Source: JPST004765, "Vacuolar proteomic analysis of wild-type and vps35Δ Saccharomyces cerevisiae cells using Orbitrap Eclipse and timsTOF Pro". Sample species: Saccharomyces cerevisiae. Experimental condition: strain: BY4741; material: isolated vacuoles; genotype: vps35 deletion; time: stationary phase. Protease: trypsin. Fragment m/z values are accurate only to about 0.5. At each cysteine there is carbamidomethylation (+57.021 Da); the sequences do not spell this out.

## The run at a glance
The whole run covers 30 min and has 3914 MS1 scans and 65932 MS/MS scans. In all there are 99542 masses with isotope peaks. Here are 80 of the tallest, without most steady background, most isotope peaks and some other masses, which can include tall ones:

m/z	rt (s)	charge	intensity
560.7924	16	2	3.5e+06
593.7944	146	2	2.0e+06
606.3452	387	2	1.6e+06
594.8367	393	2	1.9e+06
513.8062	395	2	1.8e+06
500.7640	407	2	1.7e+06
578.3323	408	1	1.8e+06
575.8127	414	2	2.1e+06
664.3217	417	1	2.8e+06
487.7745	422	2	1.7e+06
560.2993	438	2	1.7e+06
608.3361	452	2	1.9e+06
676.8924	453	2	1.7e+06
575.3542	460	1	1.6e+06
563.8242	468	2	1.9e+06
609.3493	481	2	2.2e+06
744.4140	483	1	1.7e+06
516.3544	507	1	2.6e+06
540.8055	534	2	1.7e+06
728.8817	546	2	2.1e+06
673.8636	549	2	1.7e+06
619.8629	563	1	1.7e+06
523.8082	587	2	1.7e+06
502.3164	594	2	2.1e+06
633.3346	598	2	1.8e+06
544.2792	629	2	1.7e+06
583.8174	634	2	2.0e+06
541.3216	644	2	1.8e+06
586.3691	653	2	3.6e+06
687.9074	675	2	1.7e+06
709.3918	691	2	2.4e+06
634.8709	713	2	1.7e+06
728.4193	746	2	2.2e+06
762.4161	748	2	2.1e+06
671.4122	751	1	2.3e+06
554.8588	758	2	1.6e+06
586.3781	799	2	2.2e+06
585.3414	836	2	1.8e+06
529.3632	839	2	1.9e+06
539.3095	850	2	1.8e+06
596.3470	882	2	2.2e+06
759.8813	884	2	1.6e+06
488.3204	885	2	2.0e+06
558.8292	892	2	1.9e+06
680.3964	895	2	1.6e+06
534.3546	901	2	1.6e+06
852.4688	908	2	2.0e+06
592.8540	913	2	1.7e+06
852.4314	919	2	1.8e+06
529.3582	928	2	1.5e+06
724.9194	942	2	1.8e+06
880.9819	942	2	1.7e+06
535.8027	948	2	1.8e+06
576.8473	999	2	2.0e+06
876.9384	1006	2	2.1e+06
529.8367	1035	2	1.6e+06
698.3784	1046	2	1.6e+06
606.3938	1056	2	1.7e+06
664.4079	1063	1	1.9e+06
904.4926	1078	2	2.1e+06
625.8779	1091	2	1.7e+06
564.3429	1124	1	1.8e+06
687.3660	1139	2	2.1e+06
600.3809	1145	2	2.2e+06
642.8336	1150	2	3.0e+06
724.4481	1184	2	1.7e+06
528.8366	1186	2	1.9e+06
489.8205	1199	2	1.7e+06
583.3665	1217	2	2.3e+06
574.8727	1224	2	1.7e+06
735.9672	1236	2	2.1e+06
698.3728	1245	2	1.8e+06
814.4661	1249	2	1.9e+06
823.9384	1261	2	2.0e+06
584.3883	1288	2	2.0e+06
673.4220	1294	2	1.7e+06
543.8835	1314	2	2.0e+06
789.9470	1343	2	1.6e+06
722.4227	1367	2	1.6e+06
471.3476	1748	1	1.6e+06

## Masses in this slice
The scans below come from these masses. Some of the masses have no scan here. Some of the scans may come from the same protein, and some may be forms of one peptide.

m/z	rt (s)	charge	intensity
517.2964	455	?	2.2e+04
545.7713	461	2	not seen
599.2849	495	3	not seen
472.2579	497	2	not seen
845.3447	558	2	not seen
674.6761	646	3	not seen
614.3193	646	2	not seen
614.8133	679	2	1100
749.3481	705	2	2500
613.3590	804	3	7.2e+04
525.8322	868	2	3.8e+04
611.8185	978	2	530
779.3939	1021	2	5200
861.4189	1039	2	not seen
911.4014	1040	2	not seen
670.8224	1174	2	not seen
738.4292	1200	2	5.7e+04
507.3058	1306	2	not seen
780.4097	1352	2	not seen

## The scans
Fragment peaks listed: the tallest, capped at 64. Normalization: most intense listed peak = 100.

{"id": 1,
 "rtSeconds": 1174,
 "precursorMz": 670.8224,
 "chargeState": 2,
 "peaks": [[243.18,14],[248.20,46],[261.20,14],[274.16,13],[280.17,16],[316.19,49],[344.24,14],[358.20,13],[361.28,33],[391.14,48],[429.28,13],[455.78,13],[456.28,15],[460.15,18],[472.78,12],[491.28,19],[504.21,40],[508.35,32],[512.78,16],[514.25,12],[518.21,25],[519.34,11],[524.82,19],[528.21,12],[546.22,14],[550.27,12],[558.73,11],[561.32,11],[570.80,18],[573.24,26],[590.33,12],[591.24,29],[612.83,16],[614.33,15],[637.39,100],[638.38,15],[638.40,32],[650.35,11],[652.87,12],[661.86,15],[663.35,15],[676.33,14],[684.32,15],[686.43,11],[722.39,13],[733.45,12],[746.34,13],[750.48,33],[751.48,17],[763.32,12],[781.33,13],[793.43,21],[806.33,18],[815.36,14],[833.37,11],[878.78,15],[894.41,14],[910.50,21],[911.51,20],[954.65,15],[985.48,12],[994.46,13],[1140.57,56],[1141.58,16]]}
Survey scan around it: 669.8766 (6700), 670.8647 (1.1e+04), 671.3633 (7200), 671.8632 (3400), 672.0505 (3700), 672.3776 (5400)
Identified fragments:
248.20	y2 +TK
361.28	y3 +I
508.35	y4 +F
637.39	y5 +E
750.48	y6 +L
910.50	y7 +C
455.78	y7^2
1140.57	y9 +DD
570.80	y9^2
316.19	b3 +SLD
591.24	b5 +DC
833.37	b7 +LE
344.24	y3-NH3
491.28	y4-NH3
733.45	y6-NH3
573.24	b5-H2O
815.36	b7-H2O
661.86	precursor-H2O^2
638.38	y5+i
751.48	y6+i
1141.58	y9+i
Possible identities:
1. SLDDCLEFITK 99%

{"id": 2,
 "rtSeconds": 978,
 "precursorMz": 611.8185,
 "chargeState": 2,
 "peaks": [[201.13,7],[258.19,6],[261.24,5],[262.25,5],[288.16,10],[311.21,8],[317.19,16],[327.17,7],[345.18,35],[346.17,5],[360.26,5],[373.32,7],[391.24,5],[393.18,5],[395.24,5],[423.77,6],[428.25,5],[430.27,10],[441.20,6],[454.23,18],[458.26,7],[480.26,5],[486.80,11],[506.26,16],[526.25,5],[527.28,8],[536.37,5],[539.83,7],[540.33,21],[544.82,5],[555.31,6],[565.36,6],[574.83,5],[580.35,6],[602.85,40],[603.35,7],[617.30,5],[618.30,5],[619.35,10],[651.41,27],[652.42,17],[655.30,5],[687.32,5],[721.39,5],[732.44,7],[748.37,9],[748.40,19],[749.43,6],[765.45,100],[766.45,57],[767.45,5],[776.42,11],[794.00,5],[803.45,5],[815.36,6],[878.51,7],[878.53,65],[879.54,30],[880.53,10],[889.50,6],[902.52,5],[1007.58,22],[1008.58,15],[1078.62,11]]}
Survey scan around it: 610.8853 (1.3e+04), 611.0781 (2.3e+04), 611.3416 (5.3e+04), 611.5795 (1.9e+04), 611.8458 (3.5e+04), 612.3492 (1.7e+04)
Identified fragments:
373.32	y3 +ILK
536.37	y4 +Y
651.41	y5 +D
765.45	y6 +N
878.53	y7 +L
1007.58	y8 +E
1078.62	y9 +A
539.83	y9^2
345.18	b4
458.26	b5 +L
687.32	b7 +ND
748.40	y6-NH3
327.17	b4-H2O
555.31	b6-NH3
317.19	a4
430.27	a5
602.85	precursor-H2O^2
749.43	y6-NH3+i
766.45	y6+i
879.54	y7+i
1008.58	y8+i
Possible identities:
1. GSAELNDYILK 99%

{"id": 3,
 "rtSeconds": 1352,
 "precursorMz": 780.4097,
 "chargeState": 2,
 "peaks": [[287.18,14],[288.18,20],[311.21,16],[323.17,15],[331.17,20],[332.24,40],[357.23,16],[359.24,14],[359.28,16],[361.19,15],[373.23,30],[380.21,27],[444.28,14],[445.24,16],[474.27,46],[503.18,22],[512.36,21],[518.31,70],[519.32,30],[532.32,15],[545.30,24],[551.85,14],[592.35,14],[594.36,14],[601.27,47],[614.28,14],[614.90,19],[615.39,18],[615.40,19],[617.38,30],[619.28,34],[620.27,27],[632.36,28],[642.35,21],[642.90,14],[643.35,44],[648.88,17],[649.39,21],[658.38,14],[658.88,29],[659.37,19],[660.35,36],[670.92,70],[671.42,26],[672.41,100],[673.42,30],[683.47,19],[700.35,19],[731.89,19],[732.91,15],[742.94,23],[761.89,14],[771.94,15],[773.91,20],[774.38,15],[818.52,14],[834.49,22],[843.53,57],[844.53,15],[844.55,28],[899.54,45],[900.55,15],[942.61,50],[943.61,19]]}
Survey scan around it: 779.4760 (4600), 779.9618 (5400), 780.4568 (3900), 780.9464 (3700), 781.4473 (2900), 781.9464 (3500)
Identified fragments:
357.23	y3 +LPK
672.41	y6 +PSM
899.54	y9 +GGI
373.23	b3 +MLQ
474.27	b4 +T
660.35	b5 +W
774.38	b7 +GG
642.35	b5-H2O
643.35	b5-NH3
700.35	b6-NH3
632.36	a5
673.42	y6+i
900.55	y9+i
Possible identities:
1. MLQTWGGIPSMLPK at M+1 40%

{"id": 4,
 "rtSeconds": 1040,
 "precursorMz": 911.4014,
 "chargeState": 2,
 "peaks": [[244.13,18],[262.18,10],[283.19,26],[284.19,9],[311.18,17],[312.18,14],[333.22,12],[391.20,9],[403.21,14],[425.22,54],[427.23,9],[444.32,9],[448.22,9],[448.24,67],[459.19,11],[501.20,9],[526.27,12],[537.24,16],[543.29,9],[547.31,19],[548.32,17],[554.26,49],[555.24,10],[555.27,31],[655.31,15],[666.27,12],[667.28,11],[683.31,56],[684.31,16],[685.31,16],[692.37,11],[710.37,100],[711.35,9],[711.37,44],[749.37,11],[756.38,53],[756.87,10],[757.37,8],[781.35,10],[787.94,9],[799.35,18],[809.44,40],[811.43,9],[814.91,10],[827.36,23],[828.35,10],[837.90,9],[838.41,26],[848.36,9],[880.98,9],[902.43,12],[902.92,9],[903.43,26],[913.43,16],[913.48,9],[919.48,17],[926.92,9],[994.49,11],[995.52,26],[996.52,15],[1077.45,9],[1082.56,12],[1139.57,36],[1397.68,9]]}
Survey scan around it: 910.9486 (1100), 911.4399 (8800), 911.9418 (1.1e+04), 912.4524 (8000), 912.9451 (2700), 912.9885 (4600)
Identified fragments:
262.18	y2 +DK
333.22	y3 +A
448.24	y4 +D
547.31	y5 +V
710.37	y6 +Y
809.44	y7 +V
995.52	y8 +W
1082.56	y9 +S
1139.57	y10 +G
1397.68	y12 +EE
756.38	y13^2 +N
837.90	y14^2 +Y
311.18	b2 +FY
425.22	b3 +N
554.26	b4 +E
683.31	b5 +E
827.36	b7 +GS
244.13	y2-H2O
692.37	y6-H2O
537.24	b4-NH3
666.27	b5-NH3
283.19	a2
526.27	a4
655.31	a5
799.35	a7
902.43	precursor-H2O^2
555.24	b4+i
684.31	b5+i
711.35	y6+i
828.35	b7+i
996.52	y8+i
Possible identities:
1. FYNEEGSWVYVDADK 99%

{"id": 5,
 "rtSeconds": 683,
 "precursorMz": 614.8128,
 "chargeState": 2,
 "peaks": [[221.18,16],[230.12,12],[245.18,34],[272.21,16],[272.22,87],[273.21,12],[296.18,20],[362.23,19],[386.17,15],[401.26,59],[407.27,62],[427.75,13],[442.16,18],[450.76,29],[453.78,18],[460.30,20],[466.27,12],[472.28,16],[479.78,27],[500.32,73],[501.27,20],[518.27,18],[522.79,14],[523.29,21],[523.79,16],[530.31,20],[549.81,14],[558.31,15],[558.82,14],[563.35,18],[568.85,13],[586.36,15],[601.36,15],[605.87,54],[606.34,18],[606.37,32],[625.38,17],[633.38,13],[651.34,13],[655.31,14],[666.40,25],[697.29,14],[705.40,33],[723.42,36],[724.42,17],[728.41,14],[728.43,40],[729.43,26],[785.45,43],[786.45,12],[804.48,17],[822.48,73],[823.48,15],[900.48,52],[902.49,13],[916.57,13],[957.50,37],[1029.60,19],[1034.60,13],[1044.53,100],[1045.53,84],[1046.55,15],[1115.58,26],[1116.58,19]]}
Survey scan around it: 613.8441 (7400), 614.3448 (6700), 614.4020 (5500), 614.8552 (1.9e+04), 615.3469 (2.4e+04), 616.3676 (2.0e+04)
Identified fragments:
401.26	y3 +EPR
500.32	y4 +V
728.43	y6 +DL
785.45	y7 +G
900.48	y8 +N(deam)
450.76	y8^2
957.50	y9 +G
1044.53	y10 +S
522.79	y10^2
1115.58	y11 +A
558.31	y11^2
272.21	b3 or y2
605.87	precursor-H2O^2
786.45	y7+i
1045.53	y10+i
1116.58	y11+i
Possible identities:
1. IASGN(deam)GDLVEPR 98%

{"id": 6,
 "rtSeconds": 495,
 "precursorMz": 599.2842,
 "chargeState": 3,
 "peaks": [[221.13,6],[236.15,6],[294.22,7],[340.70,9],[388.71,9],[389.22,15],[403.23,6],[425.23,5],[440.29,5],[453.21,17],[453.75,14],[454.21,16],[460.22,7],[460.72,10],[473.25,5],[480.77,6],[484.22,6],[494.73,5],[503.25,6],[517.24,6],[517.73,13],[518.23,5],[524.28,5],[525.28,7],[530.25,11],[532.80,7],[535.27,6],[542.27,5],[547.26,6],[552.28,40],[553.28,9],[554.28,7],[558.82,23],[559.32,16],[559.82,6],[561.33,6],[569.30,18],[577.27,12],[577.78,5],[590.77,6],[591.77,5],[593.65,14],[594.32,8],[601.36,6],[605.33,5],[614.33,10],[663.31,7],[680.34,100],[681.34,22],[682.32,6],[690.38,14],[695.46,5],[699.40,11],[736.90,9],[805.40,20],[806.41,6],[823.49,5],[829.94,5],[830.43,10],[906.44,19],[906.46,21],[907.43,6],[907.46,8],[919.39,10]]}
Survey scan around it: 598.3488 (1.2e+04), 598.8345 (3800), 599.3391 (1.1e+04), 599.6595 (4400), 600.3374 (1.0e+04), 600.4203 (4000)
Identified fragments:
561.33	y4
690.38	y5 +E
805.40	y6 +D
403.23	y6^2
906.46	y7 +T
453.75	y7^2
558.82	y9^2 +PI
736.90	y12^2 +EVQ
829.94	y14^2 +GE
453.21	b4
552.28	b5 +V
680.34	b6 +Q
389.22	b7^2 +P
425.23	a4
524.28	a5
340.70	b6^2 or y8^3
593.65	precursor-H2O^3
553.28	b5+i
681.34	b6+i
806.41	y6+i
907.43	y7+i
Possible identities:
1. HGEEVQPITDEEREK 99%

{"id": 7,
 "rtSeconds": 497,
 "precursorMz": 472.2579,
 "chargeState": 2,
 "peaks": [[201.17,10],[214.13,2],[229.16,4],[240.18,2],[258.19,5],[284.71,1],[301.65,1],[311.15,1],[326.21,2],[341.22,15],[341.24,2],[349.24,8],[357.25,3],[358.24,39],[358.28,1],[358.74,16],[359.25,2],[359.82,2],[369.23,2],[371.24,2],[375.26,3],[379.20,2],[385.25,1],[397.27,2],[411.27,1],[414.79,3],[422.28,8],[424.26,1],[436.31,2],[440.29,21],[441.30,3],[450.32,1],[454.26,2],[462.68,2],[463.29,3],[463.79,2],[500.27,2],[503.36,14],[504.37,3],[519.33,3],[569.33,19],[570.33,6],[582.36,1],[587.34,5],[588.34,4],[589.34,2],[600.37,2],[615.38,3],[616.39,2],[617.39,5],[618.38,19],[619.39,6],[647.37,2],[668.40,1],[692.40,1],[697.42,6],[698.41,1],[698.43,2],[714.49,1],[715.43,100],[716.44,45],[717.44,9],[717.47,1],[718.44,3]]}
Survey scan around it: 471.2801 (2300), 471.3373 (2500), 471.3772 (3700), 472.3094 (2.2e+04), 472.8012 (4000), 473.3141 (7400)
Identified fragments:
375.26	y3 +VEK
503.36	y4 +K
618.38	y5 +D
715.43	y6 +P
414.79	y7^2 +L
229.16	b2 +DL
326.21	b3 +P
569.33	b5 +DK
258.19	y2-H2O
357.25	y3-H2O
697.42	y6-H2O
349.24	y6-H2O^2
201.17	a2
358.24	y6^2 or y3-NH3
463.29	precursor-H2O^2
504.37	y4+i
570.33	b5+i
619.39	y5+i
716.44	y6+i
Possible identities:
1. DLPDKVEK 99%

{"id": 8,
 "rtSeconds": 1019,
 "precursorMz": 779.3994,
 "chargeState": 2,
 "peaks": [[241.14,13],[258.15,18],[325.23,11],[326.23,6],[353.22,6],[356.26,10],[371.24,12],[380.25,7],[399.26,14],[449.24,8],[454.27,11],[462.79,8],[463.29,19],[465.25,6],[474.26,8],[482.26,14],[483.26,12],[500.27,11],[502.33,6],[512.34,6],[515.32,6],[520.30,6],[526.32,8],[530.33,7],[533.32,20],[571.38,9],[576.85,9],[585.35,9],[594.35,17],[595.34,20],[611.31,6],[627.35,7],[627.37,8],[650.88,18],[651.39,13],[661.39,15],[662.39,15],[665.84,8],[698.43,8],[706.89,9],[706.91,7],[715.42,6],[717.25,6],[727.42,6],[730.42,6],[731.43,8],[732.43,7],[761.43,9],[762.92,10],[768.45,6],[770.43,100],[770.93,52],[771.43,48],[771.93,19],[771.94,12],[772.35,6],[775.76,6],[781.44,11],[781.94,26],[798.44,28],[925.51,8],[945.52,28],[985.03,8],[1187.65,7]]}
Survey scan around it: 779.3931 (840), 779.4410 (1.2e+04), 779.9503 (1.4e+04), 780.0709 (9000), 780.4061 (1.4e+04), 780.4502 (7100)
Identified fragments:
533.32	y5
661.39	y6 +Q
798.44	y7 +H
945.52	y8 +F
1187.65	y10 +EL
594.35	y10^2
650.88	y11^2 +I
258.15	b2 +EQ
371.24	b3 +I
500.27	b4 +E
449.24	b7^2 +LFH
515.32	y5-H2O
781.44	y7-NH3
241.14	b2-NH3
353.22	b3-H2O
482.26	b4-H2O
595.34	b5-H2O
585.35	a5
770.43	precursor-H2O^2
Possible identities:
1. EQIELFHQLSGEK 99%

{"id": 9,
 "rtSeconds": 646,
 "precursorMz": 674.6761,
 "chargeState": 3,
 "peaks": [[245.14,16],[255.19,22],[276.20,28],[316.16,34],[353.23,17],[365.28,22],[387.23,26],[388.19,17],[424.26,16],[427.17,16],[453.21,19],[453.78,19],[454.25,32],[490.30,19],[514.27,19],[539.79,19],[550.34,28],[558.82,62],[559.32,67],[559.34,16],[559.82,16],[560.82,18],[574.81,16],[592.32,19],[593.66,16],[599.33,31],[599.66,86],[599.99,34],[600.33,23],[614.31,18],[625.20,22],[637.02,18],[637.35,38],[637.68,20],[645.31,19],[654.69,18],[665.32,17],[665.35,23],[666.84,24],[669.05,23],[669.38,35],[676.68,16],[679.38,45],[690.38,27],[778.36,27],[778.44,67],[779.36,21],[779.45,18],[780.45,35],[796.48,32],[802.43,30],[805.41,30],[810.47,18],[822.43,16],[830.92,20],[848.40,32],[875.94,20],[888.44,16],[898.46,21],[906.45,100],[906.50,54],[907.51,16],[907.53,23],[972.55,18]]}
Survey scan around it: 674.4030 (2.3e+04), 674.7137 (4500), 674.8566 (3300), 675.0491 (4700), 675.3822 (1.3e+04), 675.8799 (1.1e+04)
Compared with scan 6, the neutral mass is about 226.18 Da heavier. Recurring here: scan 6's y5, y6 and y7. Moved by the same mass: that scan's b4 to 679.38 (b6 here), b5 to 778.44 (b7 here).
Identified fragments:
276.20	y2 +EK
690.38	y5 +EER
805.41	y6 +D
906.45	y7 +T
898.46	y15^2
599.66	y15^3
637.35	y16^3 +L
550.34	b5
679.38	b6 +E
778.44	b7 +V
666.84	b12^2
453.78	b8^2 or y7^2
558.82	y9^2 or b10^2
669.05	precursor-H2O^3
779.36	b7+i
Possible identities:
1. ILHGEEVQPITDEEREK 99%

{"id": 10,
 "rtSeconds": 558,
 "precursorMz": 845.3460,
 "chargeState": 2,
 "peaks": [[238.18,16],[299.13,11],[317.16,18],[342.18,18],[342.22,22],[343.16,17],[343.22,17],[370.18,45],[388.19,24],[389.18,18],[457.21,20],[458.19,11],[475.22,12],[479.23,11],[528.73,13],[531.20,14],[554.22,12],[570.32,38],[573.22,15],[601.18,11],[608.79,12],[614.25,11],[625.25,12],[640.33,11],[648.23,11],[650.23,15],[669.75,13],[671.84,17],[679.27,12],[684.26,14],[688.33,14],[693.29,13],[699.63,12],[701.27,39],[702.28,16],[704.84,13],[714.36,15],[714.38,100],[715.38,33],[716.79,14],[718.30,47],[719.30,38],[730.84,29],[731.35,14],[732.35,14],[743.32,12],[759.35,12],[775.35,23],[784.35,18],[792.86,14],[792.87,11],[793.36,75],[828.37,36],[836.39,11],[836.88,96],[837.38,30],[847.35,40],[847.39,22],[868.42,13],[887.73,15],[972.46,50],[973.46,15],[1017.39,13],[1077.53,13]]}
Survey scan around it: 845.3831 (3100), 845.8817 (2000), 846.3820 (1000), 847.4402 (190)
Identified fragments:
342.22	y3 +HVS
570.32	y5 +DI
714.38	y7 +GS
972.46	y9 +EE
730.84	y14^2
317.16	b3 +NDS
388.19	b4 +A
475.22	b5 +S
718.30	b7 +NE
847.35	b8 +E
299.13	b3-H2O
370.18	b4-H2O
457.21	b5-H2O
701.27	b7-NH3
836.39	precursor-H2O^2
702.28	b7-NH3+i
715.38	y7+i
973.46	y9+i
Possible identities:
1. NDSASNEEEGSDIHVS 99%

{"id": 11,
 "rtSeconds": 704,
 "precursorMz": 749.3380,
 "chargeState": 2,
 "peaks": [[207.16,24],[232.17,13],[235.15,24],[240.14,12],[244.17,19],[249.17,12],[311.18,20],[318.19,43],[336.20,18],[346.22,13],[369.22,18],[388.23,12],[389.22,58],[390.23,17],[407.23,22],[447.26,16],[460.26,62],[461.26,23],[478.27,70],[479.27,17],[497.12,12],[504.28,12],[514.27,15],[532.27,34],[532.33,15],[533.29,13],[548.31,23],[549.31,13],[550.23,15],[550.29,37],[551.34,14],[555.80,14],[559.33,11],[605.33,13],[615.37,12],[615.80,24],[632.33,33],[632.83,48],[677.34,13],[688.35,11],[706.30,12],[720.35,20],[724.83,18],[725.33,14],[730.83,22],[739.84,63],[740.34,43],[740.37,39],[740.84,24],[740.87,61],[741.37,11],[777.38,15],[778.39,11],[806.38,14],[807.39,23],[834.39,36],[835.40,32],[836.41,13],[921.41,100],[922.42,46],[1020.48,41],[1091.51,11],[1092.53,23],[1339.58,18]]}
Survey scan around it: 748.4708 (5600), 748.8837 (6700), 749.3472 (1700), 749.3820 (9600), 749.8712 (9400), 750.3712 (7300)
Identified fragments:
447.26	y4
548.31	y5 +T
677.34	y6 +E
806.38	y7 +E
921.41	y8 +D
1020.48	y9 +V
1091.51	y10 +A
632.33	y12^2 +TA
235.15	b2 +SF
336.20	b3 +T
407.23	b4 +A
478.27	b5 +A
244.17	y2-H2O
318.19	b3-H2O
389.22	b4-H2O
460.26	b5-H2O
559.33	b6-H2O
207.16	a2
739.84	precursor-H2O^2
390.23	b4-H2O+i
461.26	b5-H2O+i
479.27	b5+i
922.42	y8+i
Possible identities:
1. SFTAAVDEETNADK 99%

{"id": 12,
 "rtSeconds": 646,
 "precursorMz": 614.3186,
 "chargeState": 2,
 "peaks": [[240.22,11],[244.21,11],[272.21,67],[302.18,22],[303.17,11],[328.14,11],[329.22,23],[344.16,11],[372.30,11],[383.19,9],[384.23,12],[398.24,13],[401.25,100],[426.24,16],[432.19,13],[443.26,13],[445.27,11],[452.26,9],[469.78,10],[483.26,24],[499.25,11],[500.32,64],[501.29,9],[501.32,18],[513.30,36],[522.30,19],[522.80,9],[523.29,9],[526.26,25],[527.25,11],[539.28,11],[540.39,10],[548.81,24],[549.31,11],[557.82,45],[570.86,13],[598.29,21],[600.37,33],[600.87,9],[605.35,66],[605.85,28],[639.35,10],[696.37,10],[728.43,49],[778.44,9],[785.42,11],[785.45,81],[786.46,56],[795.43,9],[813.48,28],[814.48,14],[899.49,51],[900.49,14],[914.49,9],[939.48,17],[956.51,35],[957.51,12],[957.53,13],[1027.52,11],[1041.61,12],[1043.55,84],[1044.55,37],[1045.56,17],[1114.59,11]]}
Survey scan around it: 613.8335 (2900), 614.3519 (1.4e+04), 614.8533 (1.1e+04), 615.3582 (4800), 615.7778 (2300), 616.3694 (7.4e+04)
Compared with scan 5, this peptide measures about 0.99 Da lighter. Shared peaks include scan 5's y3, y6, y7, y10^2 and y11^2.
Identified fragments:
401.25	y3 +EPR
728.43	y6 +DLV
785.45	y7 +G
899.49	y8 +N
956.51	y9 +G
1043.55	y10 +S
522.30	y10^2
1114.59	y11 +A
557.82	y11^2
329.22	b4
443.26	b5 +N
383.19	y3-H2O
426.24	b5-NH3
598.29	b7-NH3
244.21	a3
272.21	y2 or b3
384.23	y3-NH3 or y7-H2O^2
483.26	b6-NH3 or y4-NH3
500.32	y4 or b6
939.48	b10-NH3 or y9-NH3
605.35	precursor-H2O^2
900.49	y8+i
957.51	y9+i
1044.55	y10+i
Possible identities:
1. IASGNGDLVEPR 99%

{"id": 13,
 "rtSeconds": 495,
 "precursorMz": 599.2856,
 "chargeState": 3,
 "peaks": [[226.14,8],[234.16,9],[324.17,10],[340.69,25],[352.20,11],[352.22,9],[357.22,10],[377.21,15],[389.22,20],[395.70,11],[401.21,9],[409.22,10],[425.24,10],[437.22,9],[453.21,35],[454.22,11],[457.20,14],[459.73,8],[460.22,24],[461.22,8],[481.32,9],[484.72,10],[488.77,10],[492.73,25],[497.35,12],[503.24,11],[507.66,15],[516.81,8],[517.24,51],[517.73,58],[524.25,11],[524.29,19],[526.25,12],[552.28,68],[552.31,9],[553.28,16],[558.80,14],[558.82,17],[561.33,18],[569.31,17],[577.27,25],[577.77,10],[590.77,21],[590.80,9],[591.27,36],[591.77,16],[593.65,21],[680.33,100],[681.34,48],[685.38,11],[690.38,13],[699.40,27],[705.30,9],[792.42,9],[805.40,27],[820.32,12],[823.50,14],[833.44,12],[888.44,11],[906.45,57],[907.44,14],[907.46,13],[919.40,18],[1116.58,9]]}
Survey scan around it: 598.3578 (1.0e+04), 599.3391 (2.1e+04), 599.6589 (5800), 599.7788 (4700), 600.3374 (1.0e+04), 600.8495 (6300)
The same precursor as scan 6 and at about the same time. Shared peaks include that scan's b5, b6, b7^2, y4, y5, y6, y7 and y9^2.
Identified fragments:
561.33	y4
690.38	y5 +E
805.40	y6 +D
906.45	y7 +T
1116.58	y9 +PI
558.82	y9^2
324.17	b3 +HGE
453.21	b4 +E
552.28	b5 +V
680.33	b6 +Q
389.22	b7^2 +P
425.24	a4
524.29	a5
340.69	b6^2 or y8^3
593.65	precursor-H2O^3
454.22	b4+i
681.34	b6+i
907.44	y7+i
Possible identities:
1. HGEEVQPITDEEREK 99%

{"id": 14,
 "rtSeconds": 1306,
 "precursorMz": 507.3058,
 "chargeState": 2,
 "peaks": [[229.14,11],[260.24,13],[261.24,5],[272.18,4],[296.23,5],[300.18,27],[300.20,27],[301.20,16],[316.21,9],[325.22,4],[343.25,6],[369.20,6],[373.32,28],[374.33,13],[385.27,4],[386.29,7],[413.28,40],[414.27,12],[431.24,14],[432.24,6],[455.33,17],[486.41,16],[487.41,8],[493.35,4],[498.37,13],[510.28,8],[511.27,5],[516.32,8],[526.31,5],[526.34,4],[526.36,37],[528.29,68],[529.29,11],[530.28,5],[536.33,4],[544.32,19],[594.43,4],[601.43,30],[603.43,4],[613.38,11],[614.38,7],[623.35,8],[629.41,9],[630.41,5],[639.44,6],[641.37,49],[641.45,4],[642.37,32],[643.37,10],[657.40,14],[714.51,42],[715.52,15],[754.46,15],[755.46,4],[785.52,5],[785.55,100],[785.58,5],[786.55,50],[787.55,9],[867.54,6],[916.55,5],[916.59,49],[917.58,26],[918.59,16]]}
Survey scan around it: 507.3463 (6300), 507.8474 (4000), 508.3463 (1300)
Identified fragments:
260.24	y2 +LK
373.32	y3 +I
486.41	y4 +I
601.43	y5 +D
714.51	y6 +I
785.55	y7 +A
916.59	y8 +M
229.14	b2 +PM
300.20	b3 +A
413.28	b4 +I
528.29	b5 +D
641.37	b6 +I
754.46	b7 +I
867.54	b8 +L
510.28	b5-H2O
623.35	b6-H2O
272.18	a3
385.27	a4
613.38	a6
498.37	precursor-H2O^2
414.27	b4+i
529.29	b5+i
715.52	y6+i
755.46	b7+i
917.58	y8+i
Possible identities:
1. PMAIDIILK 99%

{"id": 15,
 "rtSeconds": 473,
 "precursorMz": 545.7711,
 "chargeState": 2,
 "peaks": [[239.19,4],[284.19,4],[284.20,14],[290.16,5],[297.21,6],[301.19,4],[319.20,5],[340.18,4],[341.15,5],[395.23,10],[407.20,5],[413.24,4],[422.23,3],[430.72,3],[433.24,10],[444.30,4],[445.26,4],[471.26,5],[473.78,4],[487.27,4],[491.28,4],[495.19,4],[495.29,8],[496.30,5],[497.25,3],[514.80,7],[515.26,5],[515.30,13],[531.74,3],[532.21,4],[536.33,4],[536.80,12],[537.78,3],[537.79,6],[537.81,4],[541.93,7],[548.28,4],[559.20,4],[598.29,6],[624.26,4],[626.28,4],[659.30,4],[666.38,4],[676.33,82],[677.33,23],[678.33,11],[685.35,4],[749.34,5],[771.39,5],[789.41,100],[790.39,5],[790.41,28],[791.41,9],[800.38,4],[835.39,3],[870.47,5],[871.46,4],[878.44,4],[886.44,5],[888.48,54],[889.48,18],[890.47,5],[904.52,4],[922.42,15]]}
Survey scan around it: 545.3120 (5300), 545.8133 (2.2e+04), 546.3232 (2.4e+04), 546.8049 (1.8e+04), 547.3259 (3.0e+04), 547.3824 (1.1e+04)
Identified fragments:
319.20	y3 +DGK
433.24	y4 +N
676.33	y6 +EN
789.41	y7 +L
395.23	y7^2
888.48	y8 +V
301.19	y3-H2O
659.30	y6-NH3
771.39	y7-H2O
284.20	b3-H2O
536.80	precursor-H2O^2
677.33	y6+i
790.39	y7+i
889.48	y8+i
Possible identities:
1. TTVLENNDGK 99%

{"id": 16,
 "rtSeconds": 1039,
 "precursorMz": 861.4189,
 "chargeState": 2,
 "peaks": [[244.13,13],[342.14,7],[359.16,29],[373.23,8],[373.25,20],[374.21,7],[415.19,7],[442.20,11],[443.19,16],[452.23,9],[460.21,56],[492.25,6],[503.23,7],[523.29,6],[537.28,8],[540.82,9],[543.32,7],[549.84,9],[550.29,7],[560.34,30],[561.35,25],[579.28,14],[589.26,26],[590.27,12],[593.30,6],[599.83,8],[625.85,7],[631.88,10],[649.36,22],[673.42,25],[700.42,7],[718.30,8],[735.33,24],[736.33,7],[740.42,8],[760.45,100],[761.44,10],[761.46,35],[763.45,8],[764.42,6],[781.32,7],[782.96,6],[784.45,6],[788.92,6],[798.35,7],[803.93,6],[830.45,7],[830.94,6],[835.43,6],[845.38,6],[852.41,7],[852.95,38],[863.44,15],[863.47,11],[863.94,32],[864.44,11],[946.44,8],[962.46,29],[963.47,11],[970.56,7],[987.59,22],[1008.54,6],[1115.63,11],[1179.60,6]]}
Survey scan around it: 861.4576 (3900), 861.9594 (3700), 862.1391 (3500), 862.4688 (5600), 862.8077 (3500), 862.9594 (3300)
Identified fragments:
560.34	y5
673.42	y6 +L
760.45	y7 +S
987.59	y9 +QV
1115.63	y10 +Q
631.88	y11^2 +F
244.13	b2 +NE
359.16	b3 +D
460.21	b4 +T
735.33	b6 +FQ
863.44	b7 +Q
962.46	b8 +V
543.32	y5-NH3
970.56	y9-NH3
342.14	b3-NH3
442.20	b4-H2O
443.19	b4-NH3
589.26	b5-H2O
718.30	b6-NH3
845.38	b7-H2O
579.28	a5
835.43	a7
852.41	precursor-H2O^2
736.33	b6+i
761.44	y7+i
963.47	b8+i
Possible identities:
1. NEDTFQQVSLNDIAK 99%

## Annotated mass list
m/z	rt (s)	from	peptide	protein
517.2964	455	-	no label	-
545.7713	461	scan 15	TTVLENNDGK	STH1
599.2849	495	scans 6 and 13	HGEEVQPITDEEREK	STH1
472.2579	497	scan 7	DLPDKVEK	STH1
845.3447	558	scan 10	NDSASNEEEGSDIHVS	TDA3
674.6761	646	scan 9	ILHGEEVQPITDEEREK	STH1
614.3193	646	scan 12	IASGNGDLVEPR	LRO1
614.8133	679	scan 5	IASGN(deam)GDLVEPR	LRO1
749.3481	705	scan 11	SFTAAVDEETNADK	STH1
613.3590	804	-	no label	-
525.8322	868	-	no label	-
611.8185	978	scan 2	GSAELNDYILK	LRO1
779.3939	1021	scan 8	EQIELFHQLSGEK	LRO1
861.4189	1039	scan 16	NEDTFQQVSLNDIAK	SAS3
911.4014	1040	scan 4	FYNEEGSWVYVDADK	STH1
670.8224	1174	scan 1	SLDDCLEFITK	STH1
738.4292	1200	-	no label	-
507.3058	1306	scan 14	PMAIDIILK	STH1
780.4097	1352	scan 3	MLQTWGGIPSMLPK at M+1 (only a guess)	LRO1, if the peptide is right

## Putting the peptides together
- Scans 1, 4, 6, 7, 9, 11, 13, 14 and 15: 8 peptides of Nuclear protein STH1/NPS1 (STH1, P32597). These scans cover residues 217-227, 428-444, 705-712, 1124-1137, 1213-1222, 1297-1305 and 1331-1345 of its 1359 residues.
- Scans 2, 5, 8 and 12: 3 peptides of Phospholipid:diacylglycerol acyltransferase (LRO1, P40345). These scans cover residues 305-317 and 623-645 of its 661 residues. Scan 3 may belong here too.